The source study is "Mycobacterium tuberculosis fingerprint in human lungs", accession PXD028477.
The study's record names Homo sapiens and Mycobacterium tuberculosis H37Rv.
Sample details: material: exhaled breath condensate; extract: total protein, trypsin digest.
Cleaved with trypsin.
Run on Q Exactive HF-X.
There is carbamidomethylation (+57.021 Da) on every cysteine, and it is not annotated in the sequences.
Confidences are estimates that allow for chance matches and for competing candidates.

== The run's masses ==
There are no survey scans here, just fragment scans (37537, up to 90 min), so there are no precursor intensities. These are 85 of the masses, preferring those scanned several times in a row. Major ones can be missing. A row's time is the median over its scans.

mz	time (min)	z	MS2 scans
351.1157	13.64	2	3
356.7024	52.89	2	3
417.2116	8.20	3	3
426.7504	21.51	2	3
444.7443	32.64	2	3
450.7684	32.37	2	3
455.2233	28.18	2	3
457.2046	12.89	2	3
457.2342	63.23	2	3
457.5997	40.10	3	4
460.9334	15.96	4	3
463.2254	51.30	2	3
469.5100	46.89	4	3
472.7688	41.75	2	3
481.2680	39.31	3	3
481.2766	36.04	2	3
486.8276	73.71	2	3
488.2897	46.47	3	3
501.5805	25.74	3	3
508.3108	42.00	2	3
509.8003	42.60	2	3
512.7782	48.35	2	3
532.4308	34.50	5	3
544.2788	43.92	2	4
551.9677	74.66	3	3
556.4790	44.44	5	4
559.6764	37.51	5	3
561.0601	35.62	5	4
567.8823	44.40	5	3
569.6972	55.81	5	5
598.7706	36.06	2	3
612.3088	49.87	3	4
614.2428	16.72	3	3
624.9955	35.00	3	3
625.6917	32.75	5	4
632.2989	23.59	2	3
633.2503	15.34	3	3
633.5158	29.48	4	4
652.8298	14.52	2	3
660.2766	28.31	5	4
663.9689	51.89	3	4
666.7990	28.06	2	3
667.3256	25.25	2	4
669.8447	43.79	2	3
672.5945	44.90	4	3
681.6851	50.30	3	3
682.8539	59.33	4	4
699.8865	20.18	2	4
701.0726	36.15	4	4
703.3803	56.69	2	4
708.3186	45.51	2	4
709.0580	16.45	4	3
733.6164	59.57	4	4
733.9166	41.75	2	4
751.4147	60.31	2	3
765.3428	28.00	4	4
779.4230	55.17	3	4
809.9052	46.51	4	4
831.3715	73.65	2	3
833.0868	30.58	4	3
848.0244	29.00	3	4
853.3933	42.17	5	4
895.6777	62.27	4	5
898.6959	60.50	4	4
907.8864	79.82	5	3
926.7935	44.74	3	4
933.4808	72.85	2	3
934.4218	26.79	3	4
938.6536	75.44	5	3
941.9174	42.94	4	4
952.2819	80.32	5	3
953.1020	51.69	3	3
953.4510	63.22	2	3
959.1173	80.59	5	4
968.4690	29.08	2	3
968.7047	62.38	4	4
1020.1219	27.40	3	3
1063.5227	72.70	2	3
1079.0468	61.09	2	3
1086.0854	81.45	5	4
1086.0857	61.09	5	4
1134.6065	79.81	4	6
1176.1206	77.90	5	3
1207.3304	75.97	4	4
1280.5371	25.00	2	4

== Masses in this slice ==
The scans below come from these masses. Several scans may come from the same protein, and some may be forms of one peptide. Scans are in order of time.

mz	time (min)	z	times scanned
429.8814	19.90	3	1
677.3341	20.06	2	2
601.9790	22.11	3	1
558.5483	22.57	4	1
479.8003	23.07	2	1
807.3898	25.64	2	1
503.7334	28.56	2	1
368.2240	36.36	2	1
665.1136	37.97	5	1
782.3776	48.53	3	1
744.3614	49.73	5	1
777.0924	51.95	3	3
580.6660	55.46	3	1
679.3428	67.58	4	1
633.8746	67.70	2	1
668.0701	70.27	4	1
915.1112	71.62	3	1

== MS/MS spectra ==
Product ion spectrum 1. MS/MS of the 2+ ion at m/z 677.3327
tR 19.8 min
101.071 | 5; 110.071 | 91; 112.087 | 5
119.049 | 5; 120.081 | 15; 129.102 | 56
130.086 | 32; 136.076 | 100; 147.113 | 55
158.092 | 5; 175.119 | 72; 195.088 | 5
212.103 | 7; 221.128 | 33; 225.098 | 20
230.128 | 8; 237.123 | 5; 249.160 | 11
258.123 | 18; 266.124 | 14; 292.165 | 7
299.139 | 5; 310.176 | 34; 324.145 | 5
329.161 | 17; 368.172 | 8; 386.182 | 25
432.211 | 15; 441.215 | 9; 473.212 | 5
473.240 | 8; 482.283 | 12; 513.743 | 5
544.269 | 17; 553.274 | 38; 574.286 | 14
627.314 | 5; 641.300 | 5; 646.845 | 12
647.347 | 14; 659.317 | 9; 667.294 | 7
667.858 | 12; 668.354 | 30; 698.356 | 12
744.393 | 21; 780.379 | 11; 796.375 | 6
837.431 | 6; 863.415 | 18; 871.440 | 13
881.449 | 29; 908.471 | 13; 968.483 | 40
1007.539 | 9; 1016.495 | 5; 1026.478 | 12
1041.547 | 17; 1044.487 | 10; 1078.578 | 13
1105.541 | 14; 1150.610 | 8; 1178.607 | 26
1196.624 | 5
Assignments:
m/z 147.113: y1
m/z 310.176: y2
m/z 473.240: y3
m/z 574.286: y4
m/z 744.393: y6
m/z 881.449: y7
m/z 968.483: y8
m/z 1105.541: y9
m/z 553.274: y9(2+)
m/z 386.182: b3
m/z 473.212: b4
m/z 667.294: b6
m/z 780.379: b7
m/z 441.215: b8(2+)
m/z 1044.487: b9
m/z 129.102: y1-18
m/z 130.086: y1-17
m/z 292.165: y2-18
m/z 544.269: y9-18(2+)
m/z 368.172: b3-18
m/z 863.415: b8-18
m/z 432.211: b8-18(2+)
m/z 1026.478: b9-18
m/z 513.743: b9-18(2+)
m/z 221.128: a2
m/z 1016.495: a9
m/z 195.088: internal-HG
m/z 225.098: internal-HS
m/z 110.071: immonium H
m/z 120.081: immonium F
m/z 136.076: immonium Y
First choice: TFHSHGITYYK [0.99]

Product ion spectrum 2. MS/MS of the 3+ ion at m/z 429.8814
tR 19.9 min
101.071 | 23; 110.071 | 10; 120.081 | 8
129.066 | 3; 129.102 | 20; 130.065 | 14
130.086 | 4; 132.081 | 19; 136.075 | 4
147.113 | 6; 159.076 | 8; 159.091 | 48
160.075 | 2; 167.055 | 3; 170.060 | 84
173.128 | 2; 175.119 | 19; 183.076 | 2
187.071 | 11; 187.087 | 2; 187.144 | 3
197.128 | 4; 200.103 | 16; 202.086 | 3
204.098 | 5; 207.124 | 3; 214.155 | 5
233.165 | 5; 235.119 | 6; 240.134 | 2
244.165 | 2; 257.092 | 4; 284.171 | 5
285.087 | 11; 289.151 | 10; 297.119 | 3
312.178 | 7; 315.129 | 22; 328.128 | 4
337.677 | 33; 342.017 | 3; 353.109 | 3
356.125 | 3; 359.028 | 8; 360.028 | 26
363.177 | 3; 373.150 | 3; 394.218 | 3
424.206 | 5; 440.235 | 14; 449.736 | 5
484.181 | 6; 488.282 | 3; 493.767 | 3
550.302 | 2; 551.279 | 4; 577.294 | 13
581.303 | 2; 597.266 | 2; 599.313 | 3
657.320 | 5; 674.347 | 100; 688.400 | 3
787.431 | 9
Assignments:
m/z 175.119: y1
m/z 312.178: y2
m/z 440.235: y3
m/z 577.294: y4
m/z 289.151: y4(2+)
m/z 674.347: y5
m/z 337.677: y5(2+)
m/z 787.431: y6
m/z 394.218: y6(2+)
m/z 493.767: y8(2+)
m/z 551.279: y9(2+)
m/z 373.150: b3
m/z 657.320: y5-17
m/z 449.736: y7-17(2+)
m/z 484.181: b4-17
m/z 597.266: b5-17
m/z 424.206: prec-17(3+)
m/z 159.076: internal-DA-28
m/z 187.071: internal-DA
m/z 200.103: internal-AQ
m/z 207.124: internal-PH-28
m/z 235.119: internal-PH
m/z 315.129: internal-DAQ
m/z 363.177: internal-PHQ
m/z 101.071: immonium Q
m/z 110.071: immonium H
m/z 159.091: immonium W
First choice: WDAQIPHQHR [0.50]; alternatively WDAQLPHQHR [0.50]
These differ only by I and L, which have the same mass.

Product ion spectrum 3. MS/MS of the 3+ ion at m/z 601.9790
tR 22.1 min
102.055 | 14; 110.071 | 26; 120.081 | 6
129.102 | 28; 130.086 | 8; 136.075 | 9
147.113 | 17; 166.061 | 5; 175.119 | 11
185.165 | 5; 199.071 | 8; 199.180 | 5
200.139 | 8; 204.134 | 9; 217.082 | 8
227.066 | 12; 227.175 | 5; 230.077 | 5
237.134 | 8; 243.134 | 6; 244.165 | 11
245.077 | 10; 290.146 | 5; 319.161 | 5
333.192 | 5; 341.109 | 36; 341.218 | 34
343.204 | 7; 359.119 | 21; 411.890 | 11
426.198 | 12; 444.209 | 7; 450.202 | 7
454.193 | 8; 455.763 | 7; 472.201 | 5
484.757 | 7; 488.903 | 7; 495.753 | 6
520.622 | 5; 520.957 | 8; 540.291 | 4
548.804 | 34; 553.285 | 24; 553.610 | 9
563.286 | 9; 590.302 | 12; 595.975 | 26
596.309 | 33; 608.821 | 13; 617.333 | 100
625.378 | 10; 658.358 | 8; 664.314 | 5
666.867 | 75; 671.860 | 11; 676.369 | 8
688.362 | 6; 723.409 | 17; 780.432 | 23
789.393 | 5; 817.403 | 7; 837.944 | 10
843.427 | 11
Assignments:
m/z 147.113: y1
m/z 244.165: y2
m/z 625.378: y5
m/z 455.763: y7(2+)
m/z 548.804: y8(2+)
m/z 617.333: y9(2+)
m/z 666.867: y10(2+)
m/z 723.409: y11(2+)
m/z 780.432: y12(2+)
m/z 520.622: y12(3+)
m/z 837.944: y13(2+)
m/z 245.077: b2
m/z 359.119: b3
m/z 472.201: b4
m/z 129.102: y1-18
m/z 130.086: y1-17
m/z 540.291: y8-17(2+)
m/z 608.821: y9-17(2+)
m/z 658.358: y10-17(2+)
m/z 227.066: b2-18
m/z 341.109: b3-18
m/z 454.193: b4-18
m/z 102.055: a1
m/z 217.082: a2
m/z 444.209: a4
m/z 595.975: prec-18(3+)
m/z 596.309: prec-17(3+)
m/z 230.077: internal-DN
m/z 237.134: internal-VH
m/z 110.071: immonium H
m/z 520.957: y12(3+) M+1
First choice: EDNLVHWERPQRPK [0.99]

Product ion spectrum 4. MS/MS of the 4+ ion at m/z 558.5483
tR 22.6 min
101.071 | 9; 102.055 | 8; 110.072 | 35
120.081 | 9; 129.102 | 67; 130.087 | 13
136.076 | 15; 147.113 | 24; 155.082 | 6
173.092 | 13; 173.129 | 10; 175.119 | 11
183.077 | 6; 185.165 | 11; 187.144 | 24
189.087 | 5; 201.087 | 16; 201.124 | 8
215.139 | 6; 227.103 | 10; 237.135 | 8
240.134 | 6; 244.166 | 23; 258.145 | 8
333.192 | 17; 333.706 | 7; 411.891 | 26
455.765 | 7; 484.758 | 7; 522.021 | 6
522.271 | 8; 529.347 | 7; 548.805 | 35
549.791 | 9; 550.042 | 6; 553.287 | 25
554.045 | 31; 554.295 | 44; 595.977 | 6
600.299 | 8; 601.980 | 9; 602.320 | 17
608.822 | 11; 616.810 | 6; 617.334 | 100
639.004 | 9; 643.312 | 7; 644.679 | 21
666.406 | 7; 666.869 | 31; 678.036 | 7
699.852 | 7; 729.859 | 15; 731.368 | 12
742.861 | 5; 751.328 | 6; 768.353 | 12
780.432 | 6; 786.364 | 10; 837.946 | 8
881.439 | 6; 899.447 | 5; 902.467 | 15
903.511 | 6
Against scan 3, the neutral mass is about 427.25 Da heavier. The peaks in common include scan 3's y1, y2, y7(2+), y8(2+), y9(2+), y10(2+), y12(2+) and y13(2+). Shifted by that mass: scan 3's b3 to 786.364 (b7 here), b4 to 899.447 (b8 here).
Assignments:
m/z 147.113: y1
m/z 244.166: y2
m/z 455.765: y7(2+)
m/z 548.805: y8(2+)
m/z 617.334: y9(2+)
m/z 411.891: y9(3+)
m/z 666.869: y10(2+)
m/z 780.432: y12(2+)
m/z 837.946: y13(2+)
m/z 902.467: y14(2+)
m/z 601.980: y14(3+)
m/z 644.679: y15(3+)
m/z 201.087: b2
m/z 786.364: b7
m/z 899.447: b8
m/z 129.102: y1-18
m/z 130.087: y1-17
m/z 608.822: y9-17(2+)
m/z 183.077: b2-18
m/z 768.353: b7-18
m/z 881.439: b8-18
m/z 102.055: a1
m/z 173.092: a2
m/z 554.045: prec-18(4+)
m/z 554.295: prec-17(4+)
m/z 237.135: internal-VH
m/z 240.134: internal-KE-18
m/z 258.145: internal-KE
m/z 101.071: immonium Q
m/z 110.072: immonium H
m/z 602.320: y14(3+) M+1
First choice: EAVKEDNLVHWERPQRPK [0.99]

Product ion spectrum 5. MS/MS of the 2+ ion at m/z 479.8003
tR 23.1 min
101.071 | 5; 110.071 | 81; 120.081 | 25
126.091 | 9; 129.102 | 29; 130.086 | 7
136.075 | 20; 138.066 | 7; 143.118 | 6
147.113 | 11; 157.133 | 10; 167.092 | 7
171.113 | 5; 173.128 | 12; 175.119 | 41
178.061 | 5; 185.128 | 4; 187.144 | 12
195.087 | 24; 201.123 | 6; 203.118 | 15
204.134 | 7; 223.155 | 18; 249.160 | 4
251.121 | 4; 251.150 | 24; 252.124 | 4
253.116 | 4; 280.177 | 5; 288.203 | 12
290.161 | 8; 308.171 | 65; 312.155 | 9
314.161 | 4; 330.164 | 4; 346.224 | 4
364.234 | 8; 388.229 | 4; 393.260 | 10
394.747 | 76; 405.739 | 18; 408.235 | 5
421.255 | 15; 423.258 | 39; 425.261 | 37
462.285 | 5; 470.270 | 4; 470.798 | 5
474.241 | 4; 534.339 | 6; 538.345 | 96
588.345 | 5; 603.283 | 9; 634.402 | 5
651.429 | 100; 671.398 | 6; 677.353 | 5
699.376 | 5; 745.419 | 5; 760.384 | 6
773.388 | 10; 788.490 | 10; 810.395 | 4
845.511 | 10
Assignments:
m/z 175.119: y1
m/z 288.203: y2
m/z 425.261: y3
m/z 538.345: y4
m/z 651.429: y5
m/z 788.490: y6
m/z 394.747: y6(2+)
m/z 845.511: y7
m/z 423.258: y7(2+)
m/z 171.113: b2
m/z 308.171: b3
m/z 421.255: b4
m/z 534.339: b5
m/z 671.398: b6
m/z 408.235: y3-17
m/z 634.402: y5-17
m/z 290.161: b3-18
m/z 143.118: a2
m/z 280.177: a3
m/z 393.260: a4
m/z 470.798: prec-18(2+)
m/z 167.092: internal-GH-28
m/z 195.087: internal-GH
m/z 223.155: internal-HL-28
m/z 251.150: internal-HL
m/z 364.234: internal-HLL
m/z 110.071: immonium H
First choice: LGHLLHIR [0.99]

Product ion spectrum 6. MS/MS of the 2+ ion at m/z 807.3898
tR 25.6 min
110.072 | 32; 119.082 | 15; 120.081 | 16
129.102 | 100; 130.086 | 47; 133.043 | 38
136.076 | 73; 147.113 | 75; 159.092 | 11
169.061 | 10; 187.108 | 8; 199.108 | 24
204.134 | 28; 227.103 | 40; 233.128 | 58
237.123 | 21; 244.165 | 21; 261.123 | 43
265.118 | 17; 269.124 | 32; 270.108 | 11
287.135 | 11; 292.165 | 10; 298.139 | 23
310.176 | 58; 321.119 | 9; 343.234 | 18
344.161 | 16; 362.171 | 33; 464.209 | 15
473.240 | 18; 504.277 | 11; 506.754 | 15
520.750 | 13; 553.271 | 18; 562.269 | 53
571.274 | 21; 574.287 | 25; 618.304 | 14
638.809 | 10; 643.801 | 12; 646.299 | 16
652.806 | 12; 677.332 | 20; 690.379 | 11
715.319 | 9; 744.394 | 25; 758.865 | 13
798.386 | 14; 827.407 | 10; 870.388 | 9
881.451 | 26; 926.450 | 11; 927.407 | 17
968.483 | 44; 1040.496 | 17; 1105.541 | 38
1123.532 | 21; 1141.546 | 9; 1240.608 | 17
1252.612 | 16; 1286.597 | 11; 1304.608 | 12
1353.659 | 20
Against scan 1, this peptide measures about 260.11 Da heavier. The peaks in common include that scan's y2, y3, y4, y6, y7, y8, y9 and y9(2+). Shifted by that mass, divided by the ion's charge: scan 1's b3 to 646.299 (b5 here), b6 to 927.407 (b8 here), b7 to 1040.496 (b9 here), b8(2+) to 571.274 (b10(2+) here), b9 to 1304.608 (b11 here).
Assignments:
m/z 147.113: y1
m/z 310.176: y2
m/z 473.240: y3
m/z 574.287: y4
m/z 744.394: y6
m/z 881.451: y7
m/z 968.483: y8
m/z 1105.541: y9
m/z 553.271: y9(2+)
m/z 1252.612: y10
m/z 1353.659: y11
m/z 677.332: y11(2+)
m/z 758.865: y12(2+)
m/z 261.123: b2
m/z 362.171: b3
m/z 646.299: b5
m/z 870.388: b7
m/z 927.407: b8
m/z 464.209: b8(2+)
m/z 1040.496: b9
m/z 520.750: b9(2+)
m/z 1141.546: b10
m/z 571.274: b10(2+)
m/z 1304.608: b11
m/z 652.806: b11(2+)
m/z 129.102: y1-18
m/z 130.086: y1-17
m/z 292.165: y2-18
m/z 344.161: b3-18
m/z 715.319: b6-18
m/z 1123.532: b10-18
m/z 562.269: b10-18(2+)
m/z 1286.597: b11-18
m/z 643.801: b11-18(2+)
m/z 233.128: a2
m/z 618.304: a5
m/z 798.386: prec-18(2+)
m/z 237.123: internal-YT-28
m/z 265.118: internal-YT
m/z 110.072: immonium H
m/z 120.081: immonium F
m/z 136.076: immonium Y
First choice: PYTFHSHGITYYK [0.99]

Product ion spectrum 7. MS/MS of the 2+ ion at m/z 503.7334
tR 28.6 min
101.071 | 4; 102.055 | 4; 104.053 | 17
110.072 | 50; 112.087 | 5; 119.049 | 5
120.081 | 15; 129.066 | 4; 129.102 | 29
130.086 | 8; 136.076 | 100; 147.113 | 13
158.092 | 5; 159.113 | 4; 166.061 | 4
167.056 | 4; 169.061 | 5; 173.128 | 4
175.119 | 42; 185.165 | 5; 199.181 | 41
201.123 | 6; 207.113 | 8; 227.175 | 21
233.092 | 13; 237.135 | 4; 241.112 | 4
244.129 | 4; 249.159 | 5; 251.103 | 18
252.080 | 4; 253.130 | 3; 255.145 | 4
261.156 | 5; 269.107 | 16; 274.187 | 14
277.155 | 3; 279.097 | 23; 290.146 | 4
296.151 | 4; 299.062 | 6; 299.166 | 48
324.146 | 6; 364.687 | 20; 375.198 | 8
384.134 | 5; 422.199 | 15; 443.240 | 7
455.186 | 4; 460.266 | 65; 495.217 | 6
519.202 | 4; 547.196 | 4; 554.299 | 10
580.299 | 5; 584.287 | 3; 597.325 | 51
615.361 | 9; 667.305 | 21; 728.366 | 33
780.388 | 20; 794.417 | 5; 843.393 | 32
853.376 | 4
Assignments:
m/z 175.119: y1
m/z 274.187: y2
m/z 460.266: y3
m/z 597.325: y4
m/z 299.166: y4(2+)
m/z 728.366: y5
m/z 364.687: y5(2+)
m/z 843.393: y6
m/z 422.199: y6(2+)
m/z 279.097: b2
m/z 547.196: b4
m/z 158.092: y1-17
m/z 443.240: y3-17
m/z 580.299: y4-17
m/z 251.103: a2
m/z 519.202: a4
m/z 495.217: prec-17(2+)
m/z 241.112: internal-MH-28
m/z 269.107: internal-MH
m/z 296.151: internal-HW-28
m/z 324.146: internal-HW
m/z 384.134: internal-DMH
m/z 455.186: internal-MHW
m/z 104.053: immonium M
m/z 110.072: immonium H
m/z 112.087: immonium R-17
m/z 136.076: immonium Y
First choice: YDMHWVR [0.99]

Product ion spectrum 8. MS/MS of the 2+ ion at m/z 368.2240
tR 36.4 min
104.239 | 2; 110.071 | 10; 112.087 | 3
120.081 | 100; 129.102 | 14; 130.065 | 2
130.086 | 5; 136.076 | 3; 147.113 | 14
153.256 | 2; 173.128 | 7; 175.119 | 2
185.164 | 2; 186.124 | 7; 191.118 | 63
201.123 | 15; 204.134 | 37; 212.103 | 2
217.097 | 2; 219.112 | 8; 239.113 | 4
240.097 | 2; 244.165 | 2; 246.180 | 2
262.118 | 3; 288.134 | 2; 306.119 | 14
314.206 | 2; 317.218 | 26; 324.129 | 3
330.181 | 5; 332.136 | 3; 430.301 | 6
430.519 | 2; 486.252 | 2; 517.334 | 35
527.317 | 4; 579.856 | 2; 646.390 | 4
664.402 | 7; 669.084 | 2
Assignments:
m/z 147.113: y1
m/z 204.134: y2
m/z 317.218: y3
m/z 430.301: y4
m/z 517.334: y5
m/z 664.402: y6
m/z 219.112: b2
m/z 129.102: y1-18
m/z 130.086: y1-17
m/z 186.124: y2-18
m/z 646.390: y6-18
m/z 288.134: b3-18
m/z 191.118: a2
m/z 173.128: internal-SL-28
m/z 201.123: internal-SL
m/z 314.206: internal-SLL
m/z 120.081: immonium F
First choice: AFSLLGK [0.99]

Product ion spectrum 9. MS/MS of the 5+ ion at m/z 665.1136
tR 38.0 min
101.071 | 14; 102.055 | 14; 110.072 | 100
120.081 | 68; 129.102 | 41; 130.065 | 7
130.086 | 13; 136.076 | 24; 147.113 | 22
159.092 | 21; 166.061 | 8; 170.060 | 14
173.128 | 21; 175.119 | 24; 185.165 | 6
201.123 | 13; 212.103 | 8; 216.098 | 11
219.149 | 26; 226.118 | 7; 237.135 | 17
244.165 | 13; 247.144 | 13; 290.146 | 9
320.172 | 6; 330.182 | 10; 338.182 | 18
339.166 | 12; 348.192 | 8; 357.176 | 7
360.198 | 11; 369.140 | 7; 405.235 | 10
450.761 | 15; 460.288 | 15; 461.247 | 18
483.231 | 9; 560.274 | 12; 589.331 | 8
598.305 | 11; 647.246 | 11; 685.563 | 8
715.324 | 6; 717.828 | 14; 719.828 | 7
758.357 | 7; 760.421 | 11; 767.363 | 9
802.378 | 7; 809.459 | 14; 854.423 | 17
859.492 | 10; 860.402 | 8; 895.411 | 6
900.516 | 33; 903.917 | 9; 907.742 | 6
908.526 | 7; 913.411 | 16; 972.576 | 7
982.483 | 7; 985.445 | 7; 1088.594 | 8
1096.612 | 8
Assignments:
m/z 175.119: y1
m/z 360.198: y3
m/z 461.247: y4
m/z 598.305: y5
m/z 854.423: y8
m/z 982.483: y9
m/z 560.274: y10(2+)
m/z 717.828: y13(2+)
m/z 767.363: y14(2+)
m/z 860.402: y15(2+)
m/z 903.917: y16(2+)
m/z 985.445: y17(2+)
m/z 913.411: y23(3+)
m/z 247.144: b2
m/z 348.192: b3
m/z 758.357: b12(2+)
m/z 483.231: y9-17(2+)
m/z 895.411: y16-17(2+)
m/z 330.182: b3-18
m/z 219.149: a2
m/z 173.128: internal-TV-28
m/z 201.123: internal-TV
m/z 212.103: internal-PN
m/z 237.135: internal-VH
m/z 320.172: internal-TVH-18
m/z 338.182: internal-TVH
m/z 101.071: immonium Q
m/z 102.055: immonium E
m/z 110.072: immonium H
m/z 120.081: immonium F
m/z 136.076: immonium Y
m/z 159.092: immonium W
First choice: VFTVHPNLCFHYSWVAEDHQGAQHTANR [0.99]

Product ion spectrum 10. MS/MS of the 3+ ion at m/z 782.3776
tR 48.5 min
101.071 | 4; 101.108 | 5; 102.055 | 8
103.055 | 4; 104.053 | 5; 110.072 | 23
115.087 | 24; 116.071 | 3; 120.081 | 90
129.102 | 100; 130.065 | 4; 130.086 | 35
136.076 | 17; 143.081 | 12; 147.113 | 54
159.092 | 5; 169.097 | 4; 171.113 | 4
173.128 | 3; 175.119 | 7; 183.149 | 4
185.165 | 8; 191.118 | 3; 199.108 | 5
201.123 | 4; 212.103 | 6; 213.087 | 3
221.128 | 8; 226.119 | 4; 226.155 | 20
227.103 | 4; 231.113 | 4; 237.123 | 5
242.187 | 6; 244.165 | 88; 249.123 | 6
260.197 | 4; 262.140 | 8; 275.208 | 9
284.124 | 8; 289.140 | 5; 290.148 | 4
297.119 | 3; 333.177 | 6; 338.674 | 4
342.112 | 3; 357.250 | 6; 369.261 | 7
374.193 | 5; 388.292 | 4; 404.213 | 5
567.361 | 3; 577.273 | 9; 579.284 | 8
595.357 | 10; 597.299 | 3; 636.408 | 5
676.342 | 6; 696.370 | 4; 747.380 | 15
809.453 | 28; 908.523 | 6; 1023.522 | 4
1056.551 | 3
Assignments:
m/z 147.113: y1
m/z 244.165: y2
m/z 1023.522: y8
m/z 577.273: b6
m/z 289.140: b6(2+)
m/z 676.342: b7
m/z 338.674: b7(2+)
m/z 747.380: b8
m/z 374.193: b8(2+)
m/z 129.102: y1-18
m/z 130.086: y1-17
m/z 226.155: y2-18
m/z 579.284: b12-18(2+)
m/z 169.097: internal-AP
m/z 171.113: internal-VA
m/z 173.128: internal-TV-28
m/z 199.108: internal-PT
m/z 201.123: internal-TV
m/z 221.128: internal-TF-28
m/z 231.113: internal-TF-18
m/z 249.123: internal-TF
m/z 101.108: immonium K
m/z 102.055: immonium E
m/z 110.072: immonium H
m/z 120.081: immonium F
m/z 136.076: immonium Y
m/z 159.092: immonium W
First choice: PPSASHVAPTETFTYEWTVPK [0.35]

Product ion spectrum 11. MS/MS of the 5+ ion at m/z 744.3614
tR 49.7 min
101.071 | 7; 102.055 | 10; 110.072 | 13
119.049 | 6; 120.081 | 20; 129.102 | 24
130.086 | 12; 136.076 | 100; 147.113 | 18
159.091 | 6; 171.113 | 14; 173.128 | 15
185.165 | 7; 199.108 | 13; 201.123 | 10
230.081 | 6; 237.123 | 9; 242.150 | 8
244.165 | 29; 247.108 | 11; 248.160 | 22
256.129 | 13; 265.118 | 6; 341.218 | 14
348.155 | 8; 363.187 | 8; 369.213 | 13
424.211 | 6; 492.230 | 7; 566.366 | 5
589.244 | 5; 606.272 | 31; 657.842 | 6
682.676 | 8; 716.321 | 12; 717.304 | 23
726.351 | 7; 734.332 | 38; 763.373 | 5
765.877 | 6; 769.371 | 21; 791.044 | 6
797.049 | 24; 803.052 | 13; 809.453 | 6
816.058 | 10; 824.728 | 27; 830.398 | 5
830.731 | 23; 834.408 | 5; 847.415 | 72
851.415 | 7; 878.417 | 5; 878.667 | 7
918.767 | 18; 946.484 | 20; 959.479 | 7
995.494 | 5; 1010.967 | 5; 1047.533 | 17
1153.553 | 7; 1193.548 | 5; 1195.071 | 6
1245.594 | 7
Assignments:
m/z 147.113: y1
m/z 248.160: y2
m/z 363.187: y3
m/z 492.230: y4
m/z 606.272: y5
m/z 734.332: y6
m/z 847.415: y7
m/z 424.211: y7(2+)
m/z 946.484: y8
m/z 1047.533: y9
m/z 199.108: b2
m/z 256.129: b3
m/z 369.213: b4
m/z 657.842: b11(2+)
m/z 765.877: b13(2+)
m/z 834.408: b14(2+)
m/z 959.479: b16(2+)
m/z 682.676: b18(3+)
m/z 726.351: b19(3+)
m/z 1153.553: b20(2+)
m/z 769.371: b20(3+)
m/z 803.052: b21(3+)
m/z 995.494: b26(3+)
m/z 129.102: y1-18
m/z 130.086: y1-17
m/z 589.244: y5-17
m/z 716.321: y6-18
m/z 717.304: y6-17
m/z 1195.071: b21-18(2+)
m/z 1245.594: b22-18(2+)
m/z 171.113: a2
m/z 341.218: a4
m/z 173.128: internal-VT-28
m/z 201.123: internal-VT
m/z 237.123: internal-TY-28
m/z 242.150: internal-LQ
m/z 247.108: internal-TY-18
m/z 265.118: internal-TY
m/z 101.071: immonium Q
m/z 102.055: immonium E
m/z 110.072: immonium H
m/z 136.076: immonium Y
m/z 159.091: immonium W
First choice: TPGIWLLHCHVTDHIHAGMETTYTVLQNEDTK [0.99]

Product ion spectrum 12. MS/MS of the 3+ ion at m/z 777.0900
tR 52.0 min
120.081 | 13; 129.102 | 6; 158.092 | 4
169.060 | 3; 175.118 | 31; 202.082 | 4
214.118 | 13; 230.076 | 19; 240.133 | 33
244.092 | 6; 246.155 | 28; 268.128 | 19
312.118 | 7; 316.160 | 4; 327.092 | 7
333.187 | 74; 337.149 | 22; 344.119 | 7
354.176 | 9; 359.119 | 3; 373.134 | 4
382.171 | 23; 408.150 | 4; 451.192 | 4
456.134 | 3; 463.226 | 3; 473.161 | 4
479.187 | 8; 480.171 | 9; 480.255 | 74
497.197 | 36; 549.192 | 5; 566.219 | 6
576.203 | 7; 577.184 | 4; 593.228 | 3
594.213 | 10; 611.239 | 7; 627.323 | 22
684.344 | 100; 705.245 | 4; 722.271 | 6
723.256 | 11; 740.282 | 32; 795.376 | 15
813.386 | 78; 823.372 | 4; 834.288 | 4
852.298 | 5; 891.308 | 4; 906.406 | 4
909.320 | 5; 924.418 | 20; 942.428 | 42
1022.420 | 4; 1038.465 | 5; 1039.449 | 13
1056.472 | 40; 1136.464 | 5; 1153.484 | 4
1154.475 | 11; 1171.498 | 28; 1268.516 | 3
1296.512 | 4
Assignments: no ion series assigned
First choice: unknown

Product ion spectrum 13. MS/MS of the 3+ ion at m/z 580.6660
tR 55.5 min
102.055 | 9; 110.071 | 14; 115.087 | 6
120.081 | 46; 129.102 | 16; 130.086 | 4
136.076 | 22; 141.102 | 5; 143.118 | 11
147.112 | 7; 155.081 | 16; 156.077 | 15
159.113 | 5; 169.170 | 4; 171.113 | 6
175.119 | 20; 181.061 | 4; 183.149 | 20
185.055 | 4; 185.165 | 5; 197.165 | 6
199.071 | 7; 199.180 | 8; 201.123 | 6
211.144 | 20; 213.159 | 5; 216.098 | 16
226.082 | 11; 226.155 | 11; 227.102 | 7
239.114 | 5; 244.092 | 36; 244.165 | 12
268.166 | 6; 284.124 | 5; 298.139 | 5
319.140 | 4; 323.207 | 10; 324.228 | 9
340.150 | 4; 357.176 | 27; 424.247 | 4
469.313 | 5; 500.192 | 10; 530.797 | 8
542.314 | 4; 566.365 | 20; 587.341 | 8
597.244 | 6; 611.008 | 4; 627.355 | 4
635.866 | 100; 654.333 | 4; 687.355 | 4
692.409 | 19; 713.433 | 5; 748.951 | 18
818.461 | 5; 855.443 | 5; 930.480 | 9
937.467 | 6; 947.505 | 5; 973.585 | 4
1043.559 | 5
Assignments:
m/z 175.119: y1
m/z 542.314: y4
m/z 947.505: y7
m/z 530.797: y8(2+)
m/z 587.341: y9(2+)
m/z 635.866: y10(2+)
m/z 692.409: y11(2+)
m/z 748.951: y12(2+)
m/z 244.092: b2
m/z 357.176: b3
m/z 654.333: y5-17
m/z 930.480: y7-17
m/z 1043.559: y8-17
m/z 627.355: y10-17(2+)
m/z 226.082: b2-18
m/z 340.150: b3-17
m/z 216.098: a2
m/z 183.149: internal-IP-28
m/z 211.144: internal-IP
m/z 324.228: internal-LIP
m/z 102.055: immonium E
m/z 136.076: immonium Y
First choice: NELIPLIYLENPRR [0.99]

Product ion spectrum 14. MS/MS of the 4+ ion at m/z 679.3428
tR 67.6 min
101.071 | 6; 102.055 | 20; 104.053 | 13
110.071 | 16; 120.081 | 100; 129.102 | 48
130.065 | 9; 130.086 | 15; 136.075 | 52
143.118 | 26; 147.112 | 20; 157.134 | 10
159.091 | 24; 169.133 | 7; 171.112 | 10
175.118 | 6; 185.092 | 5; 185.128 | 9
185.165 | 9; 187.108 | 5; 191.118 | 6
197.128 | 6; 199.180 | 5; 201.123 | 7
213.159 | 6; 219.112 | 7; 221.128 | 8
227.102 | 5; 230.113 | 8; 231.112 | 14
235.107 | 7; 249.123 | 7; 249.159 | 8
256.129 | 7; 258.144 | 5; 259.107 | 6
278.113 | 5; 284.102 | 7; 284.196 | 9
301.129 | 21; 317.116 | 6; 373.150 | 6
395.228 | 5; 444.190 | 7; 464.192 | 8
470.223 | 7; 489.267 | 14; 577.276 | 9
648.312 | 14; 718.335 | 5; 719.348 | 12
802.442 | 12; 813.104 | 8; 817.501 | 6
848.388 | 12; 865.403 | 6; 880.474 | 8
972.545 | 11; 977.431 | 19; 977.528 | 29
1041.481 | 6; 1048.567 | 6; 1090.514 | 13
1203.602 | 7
Assignments:
m/z 147.112: y1
m/z 395.228: y3
m/z 880.474: y8
m/z 977.528: y9
m/z 489.267: y9(2+)
m/z 1048.567: y10
m/z 301.129: b2
m/z 464.192: b3
m/z 577.276: b4
m/z 648.312: b5
m/z 719.348: b6
m/z 848.388: b7
m/z 977.431: b8
m/z 1090.514: b9
m/z 1203.602: b10
m/z 129.102: y1-18
m/z 130.086: y1-17
m/z 143.118: internal-GI-28
m/z 157.134: internal-IA-28
m/z 171.112: internal-GI
m/z 185.092: internal-PS
m/z 185.128: internal-IA
m/z 221.128: internal-FT-28
m/z 231.112: internal-FT-18
m/z 235.107: internal-YA
m/z 249.123: internal-FT
m/z 256.129: internal-APS
m/z 258.144: internal-SGI
m/z 278.113: internal-NY
m/z 470.223: internal-PSGID
m/z 102.055: immonium E
m/z 110.071: immonium H
m/z 120.081: immonium F
m/z 136.075: immonium Y
m/z 159.091: immonium W
First choice: HYYIAAEEIIWNYAPSGIDIFTK [0.99]

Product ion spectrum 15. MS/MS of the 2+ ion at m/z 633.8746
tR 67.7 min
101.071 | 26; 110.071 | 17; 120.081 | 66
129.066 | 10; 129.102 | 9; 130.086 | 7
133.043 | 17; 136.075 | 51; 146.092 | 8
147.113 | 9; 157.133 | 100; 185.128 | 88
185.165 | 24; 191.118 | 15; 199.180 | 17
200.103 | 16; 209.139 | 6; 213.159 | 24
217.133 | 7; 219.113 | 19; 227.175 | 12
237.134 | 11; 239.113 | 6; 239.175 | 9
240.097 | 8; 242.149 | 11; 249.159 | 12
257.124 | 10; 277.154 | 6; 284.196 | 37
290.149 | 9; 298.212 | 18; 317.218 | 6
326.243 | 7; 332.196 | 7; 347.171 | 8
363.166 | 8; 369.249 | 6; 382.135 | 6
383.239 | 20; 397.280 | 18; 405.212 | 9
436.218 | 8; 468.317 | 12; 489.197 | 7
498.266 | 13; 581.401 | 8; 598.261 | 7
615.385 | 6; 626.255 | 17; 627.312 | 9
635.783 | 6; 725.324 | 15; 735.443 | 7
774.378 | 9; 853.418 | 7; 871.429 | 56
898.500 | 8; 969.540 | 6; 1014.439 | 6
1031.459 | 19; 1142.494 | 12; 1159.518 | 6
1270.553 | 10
Relative to scan 8, this peptide measures about 531.30 Da heavier. The peaks in common include that scan's y1 and y3. Shifted by that mass: scan 8's y2 to 735.443 (y7 here).
Assignments:
m/z 147.113: y1
m/z 317.218: y3
m/z 735.443: y7
m/z 898.500: y8
m/z 969.540: y9
m/z 185.128: b2
m/z 298.212: b3
m/z 369.249: b4
m/z 129.102: y1-18
m/z 130.086: y1-17
m/z 157.133: a2
m/z 284.196: internal-LLG
m/z 120.081: immonium F
m/z 136.075: immonium Y
First choice: ALLAYAFSLLGK [0.99]

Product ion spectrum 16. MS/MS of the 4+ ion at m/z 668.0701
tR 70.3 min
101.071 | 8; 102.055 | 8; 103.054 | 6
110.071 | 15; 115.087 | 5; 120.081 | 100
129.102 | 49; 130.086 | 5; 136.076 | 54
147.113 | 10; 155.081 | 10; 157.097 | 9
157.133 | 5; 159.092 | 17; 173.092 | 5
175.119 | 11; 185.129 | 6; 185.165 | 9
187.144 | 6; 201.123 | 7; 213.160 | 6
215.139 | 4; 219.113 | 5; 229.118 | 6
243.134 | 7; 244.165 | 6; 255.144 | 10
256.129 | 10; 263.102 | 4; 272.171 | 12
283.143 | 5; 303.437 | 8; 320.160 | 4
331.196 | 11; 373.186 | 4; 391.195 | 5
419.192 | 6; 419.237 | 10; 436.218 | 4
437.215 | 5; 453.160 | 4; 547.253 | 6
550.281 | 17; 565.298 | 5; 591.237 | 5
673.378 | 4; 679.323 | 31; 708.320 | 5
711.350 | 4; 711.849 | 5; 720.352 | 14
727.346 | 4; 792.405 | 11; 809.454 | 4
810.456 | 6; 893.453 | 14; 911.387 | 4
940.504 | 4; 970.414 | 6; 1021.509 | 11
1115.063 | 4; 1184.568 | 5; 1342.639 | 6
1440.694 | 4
Assignments:
m/z 175.119: y1
m/z 272.171: y2
m/z 419.237: y3
m/z 550.281: y4
m/z 679.323: y5
m/z 792.405: y6
m/z 893.453: y7
m/z 1021.509: y8
m/z 1184.568: y9
m/z 1342.639: y11
m/z 720.352: y12(2+)
m/z 157.097: b2
m/z 320.160: b3
m/z 708.320: b7
m/z 970.414: b9
m/z 255.144: y2-17
m/z 711.350: y12-18(2+)
m/z 591.237: b6-18
m/z 129.102: a2
m/z 155.081: internal-PG
m/z 187.144: internal-TL-28
m/z 201.123: internal-DI-28
m/z 215.139: internal-TL
m/z 229.118: internal-DI
m/z 243.134: internal-LE
m/z 256.129: internal-PGT
m/z 263.102: internal-FD
m/z 419.192: internal-PGTY
m/z 453.160: internal-YSSD
m/z 547.253: internal-PGTYQ
m/z 101.071: immonium Q
m/z 102.055: immonium E
m/z 120.081: immonium F
m/z 136.076: immonium Y
m/z 711.849: y12-18(2+) M+1
First choice: GVYSSDVFDIFPGTYQTLEMFPR [0.99]

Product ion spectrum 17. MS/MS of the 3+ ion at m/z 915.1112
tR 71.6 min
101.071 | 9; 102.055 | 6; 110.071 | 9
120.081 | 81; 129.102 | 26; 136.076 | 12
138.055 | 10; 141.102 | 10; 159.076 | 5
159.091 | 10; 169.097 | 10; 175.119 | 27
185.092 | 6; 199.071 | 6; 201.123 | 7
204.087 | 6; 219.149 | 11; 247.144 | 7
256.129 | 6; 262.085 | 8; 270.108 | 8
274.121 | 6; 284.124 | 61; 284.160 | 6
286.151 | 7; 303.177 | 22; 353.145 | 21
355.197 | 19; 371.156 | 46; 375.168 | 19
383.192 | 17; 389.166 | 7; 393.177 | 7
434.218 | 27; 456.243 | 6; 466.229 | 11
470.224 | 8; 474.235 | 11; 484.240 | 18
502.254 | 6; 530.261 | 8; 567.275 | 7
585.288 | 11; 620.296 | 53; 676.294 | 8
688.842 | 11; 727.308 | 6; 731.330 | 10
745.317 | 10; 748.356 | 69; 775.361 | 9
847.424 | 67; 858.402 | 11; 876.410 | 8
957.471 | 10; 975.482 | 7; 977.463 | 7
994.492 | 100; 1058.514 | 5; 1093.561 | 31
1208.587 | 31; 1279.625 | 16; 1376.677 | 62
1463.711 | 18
Assignments:
m/z 175.119: y1
m/z 303.177: y2
m/z 434.218: y3
m/z 620.296: y4
m/z 748.356: y5
m/z 847.424: y6
m/z 994.492: y7
m/z 1093.561: y8
m/z 1208.587: y9
m/z 1279.625: y10
m/z 1376.677: y11
m/z 688.842: y11(2+)
m/z 1463.711: y12
m/z 389.166: b4
m/z 502.254: b5
m/z 876.410: b8
m/z 975.482: b9
m/z 286.151: y2-17
m/z 731.330: y5-17
m/z 977.463: y7-17
m/z 199.071: b2-18
m/z 270.108: b3-18
m/z 371.156: b4-18
m/z 484.240: b5-18
m/z 585.288: b6-18
m/z 745.317: b7-18
m/z 858.402: b8-18
m/z 957.471: b9-18
m/z 1058.514: b10-18
m/z 102.055: a1
m/z 141.102: internal-PA-28
m/z 159.076: internal-SA
m/z 169.097: internal-PA
m/z 185.092: internal-SP
m/z 201.123: internal-VT
m/z 219.149: internal-VF-28
m/z 247.144: internal-VF
m/z 256.129: internal-SPA
m/z 262.085: internal-TC
m/z 274.121: internal-CL
m/z 284.124: internal-PAD
m/z 375.168: internal-ITC
m/z 383.192: internal-PADV
m/z 393.177: internal-TGFS
m/z 474.235: internal-TCLV
m/z 530.261: internal-PADVF
m/z 101.071: immonium Q
m/z 120.081: immonium F
m/z 159.091: immonium W
First choice: ESATITCLVTGFSPADVFVQWMQR [0.99]

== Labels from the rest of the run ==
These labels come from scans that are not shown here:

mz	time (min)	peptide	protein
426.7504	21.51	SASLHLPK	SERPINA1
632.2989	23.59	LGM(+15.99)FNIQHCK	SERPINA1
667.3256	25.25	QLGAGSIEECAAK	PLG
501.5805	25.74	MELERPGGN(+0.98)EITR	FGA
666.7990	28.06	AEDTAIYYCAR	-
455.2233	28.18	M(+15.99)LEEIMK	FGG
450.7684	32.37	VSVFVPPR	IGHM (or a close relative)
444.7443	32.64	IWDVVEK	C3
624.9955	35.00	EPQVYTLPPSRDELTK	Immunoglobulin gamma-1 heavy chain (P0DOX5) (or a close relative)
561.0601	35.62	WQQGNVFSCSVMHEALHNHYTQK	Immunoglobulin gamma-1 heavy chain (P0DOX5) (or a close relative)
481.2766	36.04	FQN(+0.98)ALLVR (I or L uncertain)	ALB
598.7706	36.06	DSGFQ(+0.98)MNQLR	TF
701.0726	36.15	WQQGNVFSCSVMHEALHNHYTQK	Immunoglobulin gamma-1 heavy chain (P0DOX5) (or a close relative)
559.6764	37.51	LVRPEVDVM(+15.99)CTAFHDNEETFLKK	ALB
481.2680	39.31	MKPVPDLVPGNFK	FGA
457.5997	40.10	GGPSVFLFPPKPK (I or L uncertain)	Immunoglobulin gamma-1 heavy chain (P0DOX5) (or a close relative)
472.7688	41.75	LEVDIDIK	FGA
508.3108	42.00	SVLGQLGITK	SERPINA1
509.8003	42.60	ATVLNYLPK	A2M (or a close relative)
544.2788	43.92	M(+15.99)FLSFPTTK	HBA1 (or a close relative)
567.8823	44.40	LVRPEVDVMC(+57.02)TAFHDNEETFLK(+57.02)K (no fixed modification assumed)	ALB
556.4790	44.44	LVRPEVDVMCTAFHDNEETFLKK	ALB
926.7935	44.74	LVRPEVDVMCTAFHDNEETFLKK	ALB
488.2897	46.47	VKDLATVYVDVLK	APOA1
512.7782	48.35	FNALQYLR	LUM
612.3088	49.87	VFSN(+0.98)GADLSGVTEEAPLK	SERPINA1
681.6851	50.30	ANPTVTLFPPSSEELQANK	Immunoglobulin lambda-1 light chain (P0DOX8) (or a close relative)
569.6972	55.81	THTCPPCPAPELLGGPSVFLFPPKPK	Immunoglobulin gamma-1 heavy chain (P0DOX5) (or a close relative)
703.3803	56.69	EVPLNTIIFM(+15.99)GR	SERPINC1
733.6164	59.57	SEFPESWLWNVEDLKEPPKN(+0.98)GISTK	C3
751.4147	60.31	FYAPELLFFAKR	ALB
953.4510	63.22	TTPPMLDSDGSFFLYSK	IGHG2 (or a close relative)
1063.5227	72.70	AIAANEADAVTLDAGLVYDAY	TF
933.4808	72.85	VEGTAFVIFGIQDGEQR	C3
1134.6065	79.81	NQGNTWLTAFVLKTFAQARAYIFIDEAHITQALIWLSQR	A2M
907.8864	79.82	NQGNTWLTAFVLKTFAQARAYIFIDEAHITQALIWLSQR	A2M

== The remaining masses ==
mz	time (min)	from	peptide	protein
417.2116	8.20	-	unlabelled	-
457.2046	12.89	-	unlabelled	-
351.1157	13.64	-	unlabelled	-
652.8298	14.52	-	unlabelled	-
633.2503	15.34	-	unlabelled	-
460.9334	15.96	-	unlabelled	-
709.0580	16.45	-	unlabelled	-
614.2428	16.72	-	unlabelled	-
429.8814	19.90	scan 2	WDAQIPHQHR (I or L uncertain)	MST1
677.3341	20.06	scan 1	TFHSHGITYYK	CP
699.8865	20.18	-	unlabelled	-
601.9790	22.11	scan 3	EDNLVHWERPQRPK	PZP
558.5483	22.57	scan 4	EAVKEDNLVHWERPQRPK	PZP
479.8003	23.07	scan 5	LGHLLHIR	GPLD1
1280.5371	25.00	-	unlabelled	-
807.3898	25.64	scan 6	PYTFHSHGITYYK	CP
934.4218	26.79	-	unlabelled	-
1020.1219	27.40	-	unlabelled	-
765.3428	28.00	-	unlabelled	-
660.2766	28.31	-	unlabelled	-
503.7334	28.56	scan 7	YDMHWVR	IGHV3-13
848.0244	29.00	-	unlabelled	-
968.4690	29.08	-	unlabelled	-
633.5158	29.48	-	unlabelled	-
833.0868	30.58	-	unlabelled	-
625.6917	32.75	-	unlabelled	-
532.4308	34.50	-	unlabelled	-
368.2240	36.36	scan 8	AFSLLGK	PZP (or a close relative)
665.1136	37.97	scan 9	VFTVHPNLCFHYSWVAEDHQGAQHTANR	PZP
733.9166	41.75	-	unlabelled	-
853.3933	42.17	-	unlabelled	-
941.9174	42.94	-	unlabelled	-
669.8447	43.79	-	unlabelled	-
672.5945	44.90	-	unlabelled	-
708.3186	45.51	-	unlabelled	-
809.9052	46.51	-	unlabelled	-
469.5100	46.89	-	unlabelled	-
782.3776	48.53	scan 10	PPSASHVAPTETFTYEWTVPK (only a guess)	CP, if the peptide is right
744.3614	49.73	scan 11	TPGIWLLHCHVTDHIHAGMETTYTVLQNEDTK	CP
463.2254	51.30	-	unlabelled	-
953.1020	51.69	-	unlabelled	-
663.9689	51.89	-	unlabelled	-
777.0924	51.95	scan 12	unlabelled	-
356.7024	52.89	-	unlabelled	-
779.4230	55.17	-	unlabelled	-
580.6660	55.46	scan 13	NELIPLIYLENPRR	PZP
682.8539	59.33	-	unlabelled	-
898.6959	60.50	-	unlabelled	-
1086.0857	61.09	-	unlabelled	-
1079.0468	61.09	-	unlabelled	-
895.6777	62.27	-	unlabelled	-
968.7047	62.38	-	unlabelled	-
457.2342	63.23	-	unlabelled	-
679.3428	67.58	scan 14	HYYIAAEEIIWNYAPSGIDIFTK	CP
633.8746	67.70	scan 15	ALLAYAFSLLGK	PZP
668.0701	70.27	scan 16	GVYSSDVFDIFPGTYQTLEMFPR	CP
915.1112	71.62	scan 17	ESATITCLVTGFSPADVFVQWMQR	IGHM (or a close relative)
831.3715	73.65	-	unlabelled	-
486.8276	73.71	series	likely a PEG-type polymer or detergent, in a series with steps of C2H4O	-
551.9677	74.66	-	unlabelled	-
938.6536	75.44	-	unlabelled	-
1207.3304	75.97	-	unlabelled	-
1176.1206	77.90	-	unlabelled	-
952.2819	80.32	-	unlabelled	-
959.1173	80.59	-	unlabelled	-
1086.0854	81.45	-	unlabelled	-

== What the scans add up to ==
- Scans 1, 6, 11, 14 and 16: 5 peptides of Ceruloplasmin (CP, P00450). These scans cover residues 116-128, 373-395 and 1009-1063 of its 1065 residues. Scan 10 may belong here too.
- Scans 3, 4, 8, 9, 13 and 15: 6 peptides of Pregnancy zone protein (PZP, P20742). These scans cover residues 158-171, 419-446, 1154-1165 and 1179-1196 of its 1482 residues. 1 of the peptides could also come from a close relative.